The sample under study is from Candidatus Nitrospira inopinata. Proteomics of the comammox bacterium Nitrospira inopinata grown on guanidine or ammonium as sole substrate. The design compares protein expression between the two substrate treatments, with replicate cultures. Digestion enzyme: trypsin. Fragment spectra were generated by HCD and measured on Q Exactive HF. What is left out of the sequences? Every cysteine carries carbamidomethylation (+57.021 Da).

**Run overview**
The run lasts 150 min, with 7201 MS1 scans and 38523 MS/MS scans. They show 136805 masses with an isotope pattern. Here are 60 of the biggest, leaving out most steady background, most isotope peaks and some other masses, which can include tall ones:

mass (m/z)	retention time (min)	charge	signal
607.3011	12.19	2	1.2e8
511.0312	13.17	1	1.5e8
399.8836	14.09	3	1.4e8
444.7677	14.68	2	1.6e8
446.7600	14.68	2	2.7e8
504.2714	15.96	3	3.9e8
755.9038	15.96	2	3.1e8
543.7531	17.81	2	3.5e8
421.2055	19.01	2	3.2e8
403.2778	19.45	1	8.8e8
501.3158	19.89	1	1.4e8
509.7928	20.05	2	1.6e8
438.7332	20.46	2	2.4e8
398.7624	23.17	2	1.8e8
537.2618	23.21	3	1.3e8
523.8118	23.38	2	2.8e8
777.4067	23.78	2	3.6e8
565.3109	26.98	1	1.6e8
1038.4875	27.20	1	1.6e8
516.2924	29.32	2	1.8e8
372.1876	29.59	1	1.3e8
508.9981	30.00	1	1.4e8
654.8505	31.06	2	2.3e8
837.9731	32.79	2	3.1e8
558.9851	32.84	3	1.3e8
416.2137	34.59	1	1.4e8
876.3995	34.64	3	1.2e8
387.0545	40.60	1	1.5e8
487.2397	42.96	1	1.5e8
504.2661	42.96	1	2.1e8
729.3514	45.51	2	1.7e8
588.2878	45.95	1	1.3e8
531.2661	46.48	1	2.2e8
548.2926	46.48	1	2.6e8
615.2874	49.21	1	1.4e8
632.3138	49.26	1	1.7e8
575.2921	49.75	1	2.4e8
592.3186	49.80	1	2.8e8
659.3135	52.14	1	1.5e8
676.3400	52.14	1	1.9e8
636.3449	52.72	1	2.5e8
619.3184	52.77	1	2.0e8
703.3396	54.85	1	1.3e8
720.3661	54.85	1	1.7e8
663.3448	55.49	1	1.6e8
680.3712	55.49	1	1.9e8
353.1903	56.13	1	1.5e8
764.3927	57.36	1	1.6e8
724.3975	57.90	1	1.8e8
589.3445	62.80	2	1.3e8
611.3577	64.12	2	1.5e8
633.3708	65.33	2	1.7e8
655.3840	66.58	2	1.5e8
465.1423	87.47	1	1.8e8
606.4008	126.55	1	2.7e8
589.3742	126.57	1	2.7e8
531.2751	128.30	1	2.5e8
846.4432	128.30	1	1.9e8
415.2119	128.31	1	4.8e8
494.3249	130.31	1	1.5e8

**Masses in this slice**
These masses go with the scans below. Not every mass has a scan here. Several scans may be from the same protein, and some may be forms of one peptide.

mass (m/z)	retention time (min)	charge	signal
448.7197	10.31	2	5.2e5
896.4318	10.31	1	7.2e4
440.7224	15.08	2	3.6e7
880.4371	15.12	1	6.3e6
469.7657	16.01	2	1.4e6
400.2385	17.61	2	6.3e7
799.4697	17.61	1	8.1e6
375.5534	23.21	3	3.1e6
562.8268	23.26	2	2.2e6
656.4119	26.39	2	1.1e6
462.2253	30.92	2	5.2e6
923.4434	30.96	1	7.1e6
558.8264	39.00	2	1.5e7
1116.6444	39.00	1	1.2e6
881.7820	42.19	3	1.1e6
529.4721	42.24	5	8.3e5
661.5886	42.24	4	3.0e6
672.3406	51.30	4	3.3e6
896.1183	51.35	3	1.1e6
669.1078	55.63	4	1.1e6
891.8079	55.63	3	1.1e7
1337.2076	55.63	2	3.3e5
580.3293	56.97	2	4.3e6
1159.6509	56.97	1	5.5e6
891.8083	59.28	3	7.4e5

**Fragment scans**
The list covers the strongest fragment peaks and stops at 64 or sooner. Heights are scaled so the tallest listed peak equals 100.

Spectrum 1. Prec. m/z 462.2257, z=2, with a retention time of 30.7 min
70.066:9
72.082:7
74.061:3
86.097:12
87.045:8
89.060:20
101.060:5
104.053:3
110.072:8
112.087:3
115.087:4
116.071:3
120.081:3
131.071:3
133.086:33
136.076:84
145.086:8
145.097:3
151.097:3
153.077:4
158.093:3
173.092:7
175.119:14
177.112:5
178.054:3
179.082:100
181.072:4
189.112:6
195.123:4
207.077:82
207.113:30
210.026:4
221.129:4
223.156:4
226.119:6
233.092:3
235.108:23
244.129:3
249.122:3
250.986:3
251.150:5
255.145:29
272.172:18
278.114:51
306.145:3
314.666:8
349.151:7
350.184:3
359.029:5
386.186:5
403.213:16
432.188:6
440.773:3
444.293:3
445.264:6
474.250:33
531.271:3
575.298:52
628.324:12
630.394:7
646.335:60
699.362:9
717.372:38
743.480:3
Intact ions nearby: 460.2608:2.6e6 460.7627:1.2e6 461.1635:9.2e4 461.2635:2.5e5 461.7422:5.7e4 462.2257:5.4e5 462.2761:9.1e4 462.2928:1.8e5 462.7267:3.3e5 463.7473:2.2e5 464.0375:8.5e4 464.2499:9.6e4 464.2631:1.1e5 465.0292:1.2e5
Assignments: 70.066 = P immonium; 74.061 = T immonium; 104.053 = M immonium; 112.087 = R-17 immonium; 136.076 = Y immonium; 145.097 = int AT-28; 158.093 = y1-17; 173.092 = int AT; 175.119 = y1; 179.082 = a1; 207.077 = b1; 226.119 = int AAT-18; 244.129 = int AAT; 255.145 = y2-17; 272.172 = y2; 278.114 = b2; 314.666 = y6-18^2; 349.151 = b3; 350.184 = y7-18^2; 386.186 = y3-17; 403.213 = y3; 432.188 = b4-18; 474.250 = y4; 575.298 = y5; 628.324 = y6-18; 646.335 = y6; 699.362 = y7-18; 717.372 = y7
Sequence: [Carbamyl]-YAATAMPR
Estimated probability: 85%
Protein: Plastocyanin-like domain-containing protein (NITINOP_0723, A0A0S4KVS0, Candidatus Nitrospira)

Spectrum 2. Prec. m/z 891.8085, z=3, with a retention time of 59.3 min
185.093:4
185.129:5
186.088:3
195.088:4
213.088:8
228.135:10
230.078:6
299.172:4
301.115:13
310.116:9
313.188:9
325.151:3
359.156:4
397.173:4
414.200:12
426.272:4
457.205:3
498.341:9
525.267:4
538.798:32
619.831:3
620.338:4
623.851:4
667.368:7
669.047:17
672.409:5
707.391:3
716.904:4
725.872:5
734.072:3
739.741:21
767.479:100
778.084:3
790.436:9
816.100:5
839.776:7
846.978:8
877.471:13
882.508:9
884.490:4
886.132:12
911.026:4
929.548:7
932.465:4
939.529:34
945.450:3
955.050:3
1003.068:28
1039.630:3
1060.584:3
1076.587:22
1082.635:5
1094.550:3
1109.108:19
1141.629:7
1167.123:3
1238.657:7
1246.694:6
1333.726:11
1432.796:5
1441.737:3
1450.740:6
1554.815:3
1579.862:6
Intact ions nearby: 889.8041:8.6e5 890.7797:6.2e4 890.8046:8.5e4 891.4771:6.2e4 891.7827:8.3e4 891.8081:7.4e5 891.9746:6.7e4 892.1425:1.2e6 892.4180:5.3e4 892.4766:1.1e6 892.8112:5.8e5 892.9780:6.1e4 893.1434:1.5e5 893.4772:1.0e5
Assignments: 185.093 = int PS; 186.088 = int AN; 195.088 = int HG; 213.088 = int DP; 228.135 = b2; 230.078 = int ND; 301.115 = int AND; 310.116 = int HGD; 313.188 = int PSK; 325.151 = b3-17; 397.173 = int PDPS; 426.272 = int PSKL; 457.205 = b4; 498.341 = y4; 525.267 = int PDPSK; 538.798 = y10^2; 623.851 = y12^2; 667.368 = y13^2; 672.409 = int PSKLFV; 716.904 = y14^2; 767.479 = y7; 778.084 = y22^3; 790.436 = y15^2; 816.100 = y23^3; 839.776 = y24^3; 846.978 = y16^2; 882.508 = y8; 886.132 = p-17^3; 911.026 = y17^2; 939.529 = y9; 945.450 = b18-17^2; 1003.068 = y19^2; 1060.584 = y20^2; 1076.587 = y10; 1094.550 = b10; 1109.108 = y21^2; 1246.694 = y12; 1333.726 = y13; 1432.796 = y14; 1579.862 = y15
Sequence: [Carbamyl]-LANDPDPSKLFVSGIHGDPATPLLR
Estimated probability: 75%
Protein: Plastocyanin-like domain-containing protein (NITINOP_0723, A0A0S4KVS0, Candidatus Nitrospira), if the peptide is right

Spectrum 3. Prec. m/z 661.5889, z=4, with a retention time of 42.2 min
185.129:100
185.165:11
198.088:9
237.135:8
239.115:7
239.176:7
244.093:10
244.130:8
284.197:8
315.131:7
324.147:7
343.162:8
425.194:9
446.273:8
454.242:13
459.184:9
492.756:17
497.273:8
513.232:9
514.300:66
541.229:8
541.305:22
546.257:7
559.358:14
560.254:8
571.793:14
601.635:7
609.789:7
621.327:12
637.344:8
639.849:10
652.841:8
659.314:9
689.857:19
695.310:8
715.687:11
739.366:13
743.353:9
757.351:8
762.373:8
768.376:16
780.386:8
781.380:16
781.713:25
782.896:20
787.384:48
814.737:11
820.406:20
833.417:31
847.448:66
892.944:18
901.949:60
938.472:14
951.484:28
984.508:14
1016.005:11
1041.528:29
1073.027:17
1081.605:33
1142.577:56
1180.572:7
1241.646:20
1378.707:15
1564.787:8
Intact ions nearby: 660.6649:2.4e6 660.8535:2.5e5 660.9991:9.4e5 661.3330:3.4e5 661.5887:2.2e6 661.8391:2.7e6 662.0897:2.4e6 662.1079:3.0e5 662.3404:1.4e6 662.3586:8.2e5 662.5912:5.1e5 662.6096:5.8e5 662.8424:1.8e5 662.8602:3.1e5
Assignments: 185.129 = b2; 237.135 = int VH; 239.115 = int HT; 244.093 = int NE; 244.130 = int VGS; 284.197 = b3; 315.131 = int ANE; 324.147 = int WH; 343.162 = int NEV; 425.194 = int HTW; 492.756 = y7^2; 497.273 = y4-17; 514.300 = y4; 571.793 = y9^2; 601.635 = y14^3; 621.327 = y10^2; 689.857 = y11^2; 715.687 = y17^3; 739.366 = y18^3; 768.376 = y19^3; 782.896 = y12^2; 787.384 = y20^3; 820.406 = y21^3; 833.417 = y13^2; 847.448 = y6; 892.944 = y14-18^2; 901.949 = y14^2; 951.484 = y15^2; 984.508 = y7; 1016.005 = y16^2; 1041.528 = y8; 1073.027 = y17^2; 1142.577 = y9; 1180.572 = y20^2; 1241.646 = y10; 1378.707 = y11; 1564.787 = y12
Sequence: ALVGSANEVHTWHVTGHWFPLER
Estimated probability: 99%
Protein: Plastocyanin-like domain-containing protein (NITINOP_0723, A0A0S4KVS0, Candidatus Nitrospira)

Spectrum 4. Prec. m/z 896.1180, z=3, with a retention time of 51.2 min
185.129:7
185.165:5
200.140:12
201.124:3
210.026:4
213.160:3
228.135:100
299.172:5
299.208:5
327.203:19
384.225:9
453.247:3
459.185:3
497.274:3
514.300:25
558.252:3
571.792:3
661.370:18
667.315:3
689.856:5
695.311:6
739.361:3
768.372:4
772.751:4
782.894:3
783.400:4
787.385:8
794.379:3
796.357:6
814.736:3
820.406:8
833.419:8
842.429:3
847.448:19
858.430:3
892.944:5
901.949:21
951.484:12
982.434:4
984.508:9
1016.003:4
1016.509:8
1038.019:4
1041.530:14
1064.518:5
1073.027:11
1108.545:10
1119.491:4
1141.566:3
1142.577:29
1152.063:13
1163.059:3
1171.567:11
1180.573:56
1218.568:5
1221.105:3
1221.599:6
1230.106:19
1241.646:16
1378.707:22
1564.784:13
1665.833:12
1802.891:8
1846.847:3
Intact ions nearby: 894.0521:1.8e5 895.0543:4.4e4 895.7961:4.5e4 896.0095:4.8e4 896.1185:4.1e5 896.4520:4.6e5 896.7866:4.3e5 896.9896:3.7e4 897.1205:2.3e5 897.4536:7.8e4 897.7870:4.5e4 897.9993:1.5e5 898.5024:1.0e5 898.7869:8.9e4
Against scan 3, the neutral mass is about 43.01 Da heavier. The peaks in common include that scan's y13^2, y14^2, y15^2, y16^2, y17^2, y20^2, y20^3 and y21^3. Shifted by that mass: that scan's b2 to 228.135, b3 to 327.203.
Assignments: 185.165 = int LV-28; 200.140 = a2; 201.124 = int VT; 213.160 = int LV; 228.135 = b2; 299.208 = a3; 327.203 = b3; 384.225 = b4; 453.247 = b5-18; 497.274 = y4-17; 514.300 = y4; 571.792 = y9^2; 661.370 = y5; 689.856 = y11^2; 782.894 = y12^2; 783.400 = y12^2 isotope; 787.385 = y20^3; 820.406 = y21^3; 833.419 = y13^2; 847.448 = y6; 892.944 = y14-18^2; 901.949 = y14^2; 951.484 = y15^2; 984.508 = y7; 1016.003 = y16^2; 1016.509 = y16^2 isotope; 1041.530 = y8; 1064.518 = y17-17^2; 1073.027 = y17^2; 1108.545 = y18^2; 1142.577 = y9; 1152.063 = y19^2; 1171.567 = y20-18^2; 1180.573 = y20^2; 1221.105 = y21-18^2; 1221.599 = y21-17^2; 1230.106 = y21^2; 1241.646 = y10; 1378.707 = y11; 1564.784 = y12; 1665.833 = y13; 1802.891 = y14
Sequence: [Carbamyl]-ALVGSANEVHTWHVTGHWFPLER
Estimated probability: 85%
Protein: Plastocyanin-like domain-containing protein (NITINOP_0723, A0A0S4KVS0, Candidatus Nitrospira)

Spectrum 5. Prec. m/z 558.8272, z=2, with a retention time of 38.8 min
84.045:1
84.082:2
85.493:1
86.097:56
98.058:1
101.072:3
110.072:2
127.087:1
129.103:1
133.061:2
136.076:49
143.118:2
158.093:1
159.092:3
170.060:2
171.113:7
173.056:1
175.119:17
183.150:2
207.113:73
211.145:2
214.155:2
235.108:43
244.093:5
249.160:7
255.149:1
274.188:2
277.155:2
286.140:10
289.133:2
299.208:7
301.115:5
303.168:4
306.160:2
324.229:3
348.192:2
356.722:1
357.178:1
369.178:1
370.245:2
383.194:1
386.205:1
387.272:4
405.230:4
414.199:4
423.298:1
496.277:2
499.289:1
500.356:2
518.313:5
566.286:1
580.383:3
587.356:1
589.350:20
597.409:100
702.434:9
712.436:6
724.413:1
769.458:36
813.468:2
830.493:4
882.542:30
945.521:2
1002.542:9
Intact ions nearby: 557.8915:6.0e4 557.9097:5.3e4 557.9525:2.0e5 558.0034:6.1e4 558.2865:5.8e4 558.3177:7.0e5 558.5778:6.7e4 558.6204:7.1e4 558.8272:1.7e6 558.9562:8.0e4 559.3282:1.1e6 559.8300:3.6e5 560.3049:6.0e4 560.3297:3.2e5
Assignments: 86.097 = L/I immonium; 136.076 = Y immonium; 143.118 = int LG-28; 158.093 = y1-17; 171.113 = int LG; 173.056 = int GD; 175.119 = y1; 183.150 = int PI-28; 207.113 = a2; 211.145 = int PI; 235.108 = b2; 249.160 = int YL-28; 274.188 = y2; 277.155 = int YL; 286.140 = int LGD; 299.208 = y5^2; 324.229 = int PIL; 348.192 = b3; 356.722 = y6^2; 370.245 = y3-17; 383.194 = int LGDP; 387.272 = y3; 423.298 = int PILV; 500.356 = y4; 580.383 = y5-17; 597.409 = y5; 712.436 = y6; 769.458 = y7; 882.542 = y8
Sequence: AYLGDPILVR
Estimated probability: 99%
Protein: Plastocyanin-like domain-containing protein (NITINOP_0723, A0A0S4KVS0, Candidatus Nitrospira)

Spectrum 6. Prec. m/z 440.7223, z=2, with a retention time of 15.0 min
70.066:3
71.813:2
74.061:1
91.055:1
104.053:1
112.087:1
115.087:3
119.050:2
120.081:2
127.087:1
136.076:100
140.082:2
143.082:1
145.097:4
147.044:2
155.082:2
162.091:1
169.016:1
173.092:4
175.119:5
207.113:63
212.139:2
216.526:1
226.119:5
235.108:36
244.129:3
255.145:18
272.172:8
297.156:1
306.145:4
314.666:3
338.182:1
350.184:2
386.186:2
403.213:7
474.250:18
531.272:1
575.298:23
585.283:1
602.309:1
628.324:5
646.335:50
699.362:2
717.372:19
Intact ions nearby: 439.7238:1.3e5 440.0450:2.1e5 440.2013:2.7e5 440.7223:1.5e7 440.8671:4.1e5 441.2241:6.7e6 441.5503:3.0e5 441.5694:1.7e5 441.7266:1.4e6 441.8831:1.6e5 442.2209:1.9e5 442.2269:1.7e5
Against scan 1, this peptide measures about 43.01 Da lighter. Shared peaks include scan 1's y1, y2, y3, y4, y5, y6 and y7. Shifted by that mass: scan 1's b2 to 235.108, b3 to 306.145.
Assignments: 70.066 = P immonium; 74.061 = T immonium; 104.053 = M immonium; 112.087 = R-17 immonium; 115.087 = int AA-28; 136.076 = Y immonium; 143.082 = int AA; 145.097 = int AT-28; 155.082 = int AT-18; 173.092 = int AT; 175.119 = y1; 207.113 = a2; 226.119 = int AAT-18; 235.108 = b2; 244.129 = int AAT; 255.145 = y2-17; 272.172 = y2; 306.145 = b3; 314.666 = y6-18^2; 350.184 = y7-18^2; 386.186 = y3-17; 403.213 = y3; 474.250 = y4; 575.298 = y5; 628.324 = y6-18; 646.335 = y6; 699.362 = y7-18; 717.372 = y7
Sequence: YAATAMPR
Estimated probability: 99%
Protein: Plastocyanin-like domain-containing protein (NITINOP_0723, A0A0S4KVS0, Candidatus Nitrospira)

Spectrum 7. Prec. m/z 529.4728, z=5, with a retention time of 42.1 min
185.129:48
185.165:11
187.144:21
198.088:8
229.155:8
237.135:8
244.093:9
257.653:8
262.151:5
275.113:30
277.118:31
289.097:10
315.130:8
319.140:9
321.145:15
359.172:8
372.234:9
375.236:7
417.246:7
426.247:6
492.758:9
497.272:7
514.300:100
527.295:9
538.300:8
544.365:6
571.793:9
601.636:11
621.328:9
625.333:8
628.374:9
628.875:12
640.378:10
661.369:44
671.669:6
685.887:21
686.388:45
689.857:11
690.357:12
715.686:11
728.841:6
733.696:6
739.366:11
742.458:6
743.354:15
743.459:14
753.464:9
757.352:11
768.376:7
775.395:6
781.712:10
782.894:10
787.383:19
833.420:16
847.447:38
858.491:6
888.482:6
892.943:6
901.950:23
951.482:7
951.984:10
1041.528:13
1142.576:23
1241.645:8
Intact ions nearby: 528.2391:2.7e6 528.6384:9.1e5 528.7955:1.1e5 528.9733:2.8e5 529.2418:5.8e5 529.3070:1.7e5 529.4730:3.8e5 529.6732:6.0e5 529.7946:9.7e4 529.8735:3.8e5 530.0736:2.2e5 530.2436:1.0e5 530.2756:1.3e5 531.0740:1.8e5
Same neutral mass as scan 3, at another charge and at about the same time. Shared peaks include scan 3's y13^2, y14^2, y14^3, y15^2, y17^3, y18^3, y19^3 and y20^3.
Assignments: 185.129 = b2; 237.135 = int VH; 244.093 = int NE; 257.653 = y4^2; 315.130 = int ANE; 417.246 = y3; 492.758 = y7^2; 497.272 = y4-17; 514.300 = y4; 571.793 = y9^2; 601.636 = y14^3; 621.328 = y10^2; 661.369 = y5; 689.857 = y11^2; 690.357 = y11^2 isotope; 715.686 = y17^3; 739.366 = y18^3; 768.376 = y19^3; 782.894 = y12^2; 787.383 = y20^3; 833.420 = y13^2; 847.447 = y6; 892.943 = y14-18^2; 901.950 = y14^2; 951.482 = y15^2; 951.984 = y15^2 isotope; 1041.528 = y8; 1142.576 = y9; 1241.645 = y10
Sequence: ALVGSANEVHTWHVTGHWFPLER
Estimated probability: 99%
Protein: Plastocyanin-like domain-containing protein (NITINOP_0723, A0A0S4KVS0, Candidatus Nitrospira)

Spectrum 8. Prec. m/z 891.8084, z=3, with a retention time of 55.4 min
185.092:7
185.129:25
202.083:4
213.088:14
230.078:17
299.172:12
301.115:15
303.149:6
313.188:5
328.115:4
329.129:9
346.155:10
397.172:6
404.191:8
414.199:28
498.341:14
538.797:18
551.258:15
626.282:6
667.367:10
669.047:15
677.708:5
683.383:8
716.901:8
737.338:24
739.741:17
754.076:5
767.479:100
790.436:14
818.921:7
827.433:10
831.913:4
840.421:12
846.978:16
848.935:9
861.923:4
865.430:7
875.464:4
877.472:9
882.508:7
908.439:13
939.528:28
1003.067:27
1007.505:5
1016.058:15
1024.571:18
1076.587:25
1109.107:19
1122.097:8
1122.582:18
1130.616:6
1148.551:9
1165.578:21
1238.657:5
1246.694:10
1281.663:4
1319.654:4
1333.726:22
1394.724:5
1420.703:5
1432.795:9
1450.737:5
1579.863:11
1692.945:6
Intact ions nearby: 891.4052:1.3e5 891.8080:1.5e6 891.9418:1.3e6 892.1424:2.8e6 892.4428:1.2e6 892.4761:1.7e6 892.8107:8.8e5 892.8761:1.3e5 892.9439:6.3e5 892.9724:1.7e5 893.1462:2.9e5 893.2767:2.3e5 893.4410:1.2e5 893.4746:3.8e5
Assignments: 185.092 = int PS; 185.129 = b2; 202.083 = int ND-28; 213.088 = int DP; 230.078 = int ND; 299.172 = b3; 301.115 = int AND; 328.115 = int DPD; 397.172 = b4-17; 414.199 = b4; 498.341 = y4; 538.797 = y10^2; 626.282 = b6; 667.367 = y13^2; 716.901 = y14^2; 767.479 = y7; 790.436 = y15^2; 846.978 = y16^2; 882.508 = y8; 939.528 = y9; 1016.058 = y19-17^2; 1024.571 = y19^2; 1076.587 = y10; 1122.097 = y21-17^2; 1130.616 = y21^2; 1246.694 = y12; 1333.726 = y13; 1432.795 = y14; 1579.863 = y15; 1692.945 = y16
Sequence: LANDPDPSK[Carbamyl]LFVSGIHGDPATPLLR
Estimated probability: 90%
Protein: Plastocyanin-like domain-containing protein (NITINOP_0723, A0A0S4KVS0, Candidatus Nitrospira)

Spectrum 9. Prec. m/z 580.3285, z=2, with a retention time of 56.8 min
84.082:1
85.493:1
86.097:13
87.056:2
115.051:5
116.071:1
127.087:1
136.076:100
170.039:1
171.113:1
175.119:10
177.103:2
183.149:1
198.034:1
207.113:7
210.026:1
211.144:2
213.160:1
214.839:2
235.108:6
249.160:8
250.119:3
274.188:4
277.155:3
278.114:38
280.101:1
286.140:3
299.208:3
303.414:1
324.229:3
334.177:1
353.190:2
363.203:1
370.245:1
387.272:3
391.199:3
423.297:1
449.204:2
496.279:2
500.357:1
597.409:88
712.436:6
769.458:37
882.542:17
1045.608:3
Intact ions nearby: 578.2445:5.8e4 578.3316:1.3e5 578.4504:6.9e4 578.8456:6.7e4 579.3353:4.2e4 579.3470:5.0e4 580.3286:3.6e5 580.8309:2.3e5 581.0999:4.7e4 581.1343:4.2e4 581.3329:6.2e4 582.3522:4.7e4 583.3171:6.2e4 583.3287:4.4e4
Relative to scan 5, the neutral mass is about 43.00 Da heavier. Shared peaks include that scan's y2, y3, y4, y5, y5^2, y6, y7 and y8. Moved by the same mass: that scan's b2 to 278.114, b3 to 391.199.
Assignments: 86.097 = L/I immonium; 87.056 = a1; 115.051 = b1; 136.076 = Y immonium; 171.113 = int LG; 175.119 = y1; 183.149 = int PI-28; 211.144 = int PI; 213.160 = int LV; 249.160 = int YL-28; 250.119 = a2; 274.188 = y2; 277.155 = int YL; 278.114 = b2; 286.140 = int LGD; 299.208 = y5^2; 324.229 = int PIL; 334.177 = int YLG; 363.203 = a3; 370.245 = y3-17; 387.272 = y3; 391.199 = b3; 423.297 = int PILV; 449.204 = int YLGD; 500.357 = y4; 597.409 = y5; 712.436 = y6; 769.458 = y7; 882.542 = y8; 1045.608 = y9
Sequence: [Carbamyl]-AYLGDPILVR
Estimated probability: 90%
Protein: Plastocyanin-like domain-containing protein (NITINOP_0723, A0A0S4KVS0, Candidatus Nitrospira)

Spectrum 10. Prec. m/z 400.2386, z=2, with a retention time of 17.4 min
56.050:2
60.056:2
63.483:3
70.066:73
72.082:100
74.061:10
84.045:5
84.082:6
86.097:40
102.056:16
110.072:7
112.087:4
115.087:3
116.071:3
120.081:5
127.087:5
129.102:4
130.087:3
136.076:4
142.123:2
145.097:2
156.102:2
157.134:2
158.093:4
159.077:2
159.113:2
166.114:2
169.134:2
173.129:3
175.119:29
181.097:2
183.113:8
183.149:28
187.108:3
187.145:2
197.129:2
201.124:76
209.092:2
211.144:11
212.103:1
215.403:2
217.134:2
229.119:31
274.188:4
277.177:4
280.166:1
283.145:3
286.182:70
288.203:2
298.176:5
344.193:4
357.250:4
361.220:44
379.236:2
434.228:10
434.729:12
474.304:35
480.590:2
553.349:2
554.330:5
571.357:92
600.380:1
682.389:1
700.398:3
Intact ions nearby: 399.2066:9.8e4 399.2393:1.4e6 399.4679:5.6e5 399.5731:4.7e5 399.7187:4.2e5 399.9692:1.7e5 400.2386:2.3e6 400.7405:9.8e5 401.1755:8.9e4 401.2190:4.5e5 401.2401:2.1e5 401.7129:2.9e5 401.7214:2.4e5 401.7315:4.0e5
Assignments: 70.066 = P immonium; 72.082 = V immonium; 84.045 = E-18 immonium; 86.097 = L/I immonium; 102.056 = E immonium; 112.087 = R-17 immonium; 158.093 = y1-17; 159.113 = int SV-28; 175.119 = y1; 183.149 = int PL-28; 187.108 = int SV; 201.124 = a2; 211.144 = int PL; 229.119 = b2; 274.188 = y2; 277.177 = y5-18^2; 286.182 = y5^2; 298.176 = a3; 344.193 = y3-17; 361.220 = y3; 474.304 = y4; 553.349 = y5-18; 554.330 = y5-17; 571.357 = y5; 682.389 = y6-18; 700.398 = y6
Sequence: VEPLSVR
Estimated probability: 95%
Protein: Plastocyanin-like domain-containing protein (NITINOP_0723, A0A0S4KVS0, Candidatus Nitrospira)

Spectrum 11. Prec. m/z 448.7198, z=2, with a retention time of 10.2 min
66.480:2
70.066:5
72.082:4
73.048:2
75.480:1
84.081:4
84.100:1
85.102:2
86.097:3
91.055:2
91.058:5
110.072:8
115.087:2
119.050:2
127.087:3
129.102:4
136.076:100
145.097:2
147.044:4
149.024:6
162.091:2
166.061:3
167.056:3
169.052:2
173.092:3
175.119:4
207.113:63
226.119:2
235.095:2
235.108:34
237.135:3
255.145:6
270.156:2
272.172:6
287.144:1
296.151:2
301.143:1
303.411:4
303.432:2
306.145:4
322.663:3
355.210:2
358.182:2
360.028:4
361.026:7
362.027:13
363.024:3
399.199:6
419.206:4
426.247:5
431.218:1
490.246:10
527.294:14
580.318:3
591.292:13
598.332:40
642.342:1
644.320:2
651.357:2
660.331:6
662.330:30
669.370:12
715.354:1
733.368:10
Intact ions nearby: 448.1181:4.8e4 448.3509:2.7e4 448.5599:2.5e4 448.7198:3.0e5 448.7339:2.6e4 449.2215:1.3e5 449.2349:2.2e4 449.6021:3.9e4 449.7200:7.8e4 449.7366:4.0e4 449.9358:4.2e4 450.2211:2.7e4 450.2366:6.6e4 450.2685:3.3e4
Relative to scan 6, the neutral mass is about 16.00 Da heavier. Shared peaks include that scan's b2, b3, y1 and y2. Shifted by that mass: that scan's y3 to 419.206, y4 to 490.246, y5 to 591.292, y6 to 662.330, y7 to 733.368.
Assignments: 70.066 = P immonium; 136.076 = Y immonium; 145.097 = int AT-28; 173.092 = int AT; 175.119 = y1; 207.113 = a2; 235.108 = b2; 255.145 = y2-17; 272.172 = y2; 287.144 = y5-18^2; 296.151 = y5^2; 306.145 = b3; 322.663 = y6-18^2; 355.210 = y3-64; 358.182 = y7-18^2; 419.206 = y3; 426.247 = y4-64; 490.246 = y4; 527.294 = y5-64; 591.292 = y5; 598.332 = y6-64; 644.320 = y6-18; 662.330 = y6; 669.370 = y7-64; 715.354 = y7-18; 733.368 = y7
Sequence: YAATAM[Oxidation]PR
Estimated probability: 99%
Protein: Plastocyanin-like domain-containing protein (NITINOP_0723, A0A0S4KVS0, Candidatus Nitrospira)

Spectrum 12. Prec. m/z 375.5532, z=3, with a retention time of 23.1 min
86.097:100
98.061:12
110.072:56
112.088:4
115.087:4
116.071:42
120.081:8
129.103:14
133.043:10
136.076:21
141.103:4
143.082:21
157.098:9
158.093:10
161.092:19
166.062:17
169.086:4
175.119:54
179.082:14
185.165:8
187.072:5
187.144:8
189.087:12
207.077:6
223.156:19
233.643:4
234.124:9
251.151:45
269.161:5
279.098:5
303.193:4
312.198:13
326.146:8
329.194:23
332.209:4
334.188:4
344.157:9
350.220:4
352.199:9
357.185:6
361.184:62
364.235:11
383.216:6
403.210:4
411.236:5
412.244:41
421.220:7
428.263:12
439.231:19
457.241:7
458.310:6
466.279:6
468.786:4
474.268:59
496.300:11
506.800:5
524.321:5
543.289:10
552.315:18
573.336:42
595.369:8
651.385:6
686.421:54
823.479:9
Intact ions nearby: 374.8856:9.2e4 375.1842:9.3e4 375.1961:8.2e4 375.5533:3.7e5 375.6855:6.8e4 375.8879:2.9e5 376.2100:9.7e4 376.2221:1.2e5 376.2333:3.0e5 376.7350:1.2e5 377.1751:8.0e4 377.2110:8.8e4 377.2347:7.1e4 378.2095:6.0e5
Assignments: 86.097 = L/I immonium; 110.072 = H immonium; 112.088 = R-17 immonium; 158.093 = y1-17; 161.092 = a2; 175.119 = y1; 187.072 = int GE; 189.087 = b2; 223.156 = int IH-28; 251.151 = int IH; 334.188 = int TIH-18; 344.157 = y3-17; 350.220 = int HLV; 352.199 = int TIH; 361.184 = y3; 364.235 = int IHL; 411.236 = a4; 412.244 = y7^2; 421.220 = b4-18; 439.231 = b4; 457.241 = y4-17; 468.786 = y8^2; 474.268 = y4; 524.321 = a5; 552.315 = b5; 573.336 = y5; 651.385 = b6; 686.421 = y6; 823.479 = y7
Sequence: STIHLVIGER
Estimated probability: 99%
Protein: Plastocyanin-like domain-containing protein (NITINOP_0723, A0A0S4KVS0, Candidatus Nitrospira)

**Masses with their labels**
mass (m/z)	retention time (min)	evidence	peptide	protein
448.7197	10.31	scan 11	YAATAM[Oxidation]PR	Plastocyanin-like domain-containing protein (A0A0S4KVS0)
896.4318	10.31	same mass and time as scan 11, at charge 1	YAATAM[Oxidation]PR	Plastocyanin-like domain-containing protein (A0A0S4KVS0)
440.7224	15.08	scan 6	YAATAMPR	Plastocyanin-like domain-containing protein (A0A0S4KVS0)
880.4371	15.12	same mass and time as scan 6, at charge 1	YAATAMPR	Plastocyanin-like domain-containing protein (A0A0S4KVS0)
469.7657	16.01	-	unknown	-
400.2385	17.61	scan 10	VEPLSVR	Plastocyanin-like domain-containing protein (A0A0S4KVS0)
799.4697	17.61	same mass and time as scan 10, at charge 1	VEPLSVR	Plastocyanin-like domain-containing protein (A0A0S4KVS0)
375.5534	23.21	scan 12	STIHLVIGER	Plastocyanin-like domain-containing protein (A0A0S4KVS0)
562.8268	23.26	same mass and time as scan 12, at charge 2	STIHLVIGER	Plastocyanin-like domain-containing protein (A0A0S4KVS0)
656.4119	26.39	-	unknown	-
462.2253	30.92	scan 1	[Carbamyl]-YAATAMPR	Plastocyanin-like domain-containing protein (A0A0S4KVS0)
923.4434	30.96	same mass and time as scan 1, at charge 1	[Carbamyl]-YAATAMPR	Plastocyanin-like domain-containing protein (A0A0S4KVS0)
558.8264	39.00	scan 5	AYLGDPILVR	Plastocyanin-like domain-containing protein (A0A0S4KVS0)
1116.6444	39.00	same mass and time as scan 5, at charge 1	AYLGDPILVR	Plastocyanin-like domain-containing protein (A0A0S4KVS0)
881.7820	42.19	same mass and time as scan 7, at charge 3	ALVGSANEVHTWHVTGHWFPLER	Plastocyanin-like domain-containing protein (A0A0S4KVS0)
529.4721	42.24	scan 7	ALVGSANEVHTWHVTGHWFPLER	Plastocyanin-like domain-containing protein (A0A0S4KVS0)
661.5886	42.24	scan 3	ALVGSANEVHTWHVTGHWFPLER	Plastocyanin-like domain-containing protein (A0A0S4KVS0)
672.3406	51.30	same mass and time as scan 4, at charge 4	[Carbamyl]-ALVGSANEVHTWHVTGHWFPLER	Plastocyanin-like domain-containing protein (A0A0S4KVS0)
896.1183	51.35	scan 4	[Carbamyl]-ALVGSANEVHTWHVTGHWFPLER	Plastocyanin-like domain-containing protein (A0A0S4KVS0)
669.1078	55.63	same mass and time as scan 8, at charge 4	LANDPDPSK[Carbamyl]LFVSGIHGDPATPLLR	Plastocyanin-like domain-containing protein (A0A0S4KVS0)
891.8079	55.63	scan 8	LANDPDPSK[Carbamyl]LFVSGIHGDPATPLLR	Plastocyanin-like domain-containing protein (A0A0S4KVS0)
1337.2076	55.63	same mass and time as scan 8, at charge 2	LANDPDPSK[Carbamyl]LFVSGIHGDPATPLLR	Plastocyanin-like domain-containing protein (A0A0S4KVS0)
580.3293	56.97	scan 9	[Carbamyl]-AYLGDPILVR	Plastocyanin-like domain-containing protein (A0A0S4KVS0)
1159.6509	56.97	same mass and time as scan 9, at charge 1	[Carbamyl]-AYLGDPILVR	Plastocyanin-like domain-containing protein (A0A0S4KVS0)
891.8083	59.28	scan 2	[Carbamyl]-LANDPDPSKLFVSGIHGDPATPLLR (uncertain)	Plastocyanin-like domain-containing protein (A0A0S4KVS0), if the peptide is right

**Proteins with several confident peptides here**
- Scans 1, 3, 4, 5, 6, 7, 8, 9, 10, 11 and 12: 6 peptides of Plastocyanin-like domain-containing protein (NITINOP_0723, A0A0S4KVS0, Candidatus Nitrospira). These scans cover residues 1037-1119 of its 1577 residues. Scan 2 may belong here too.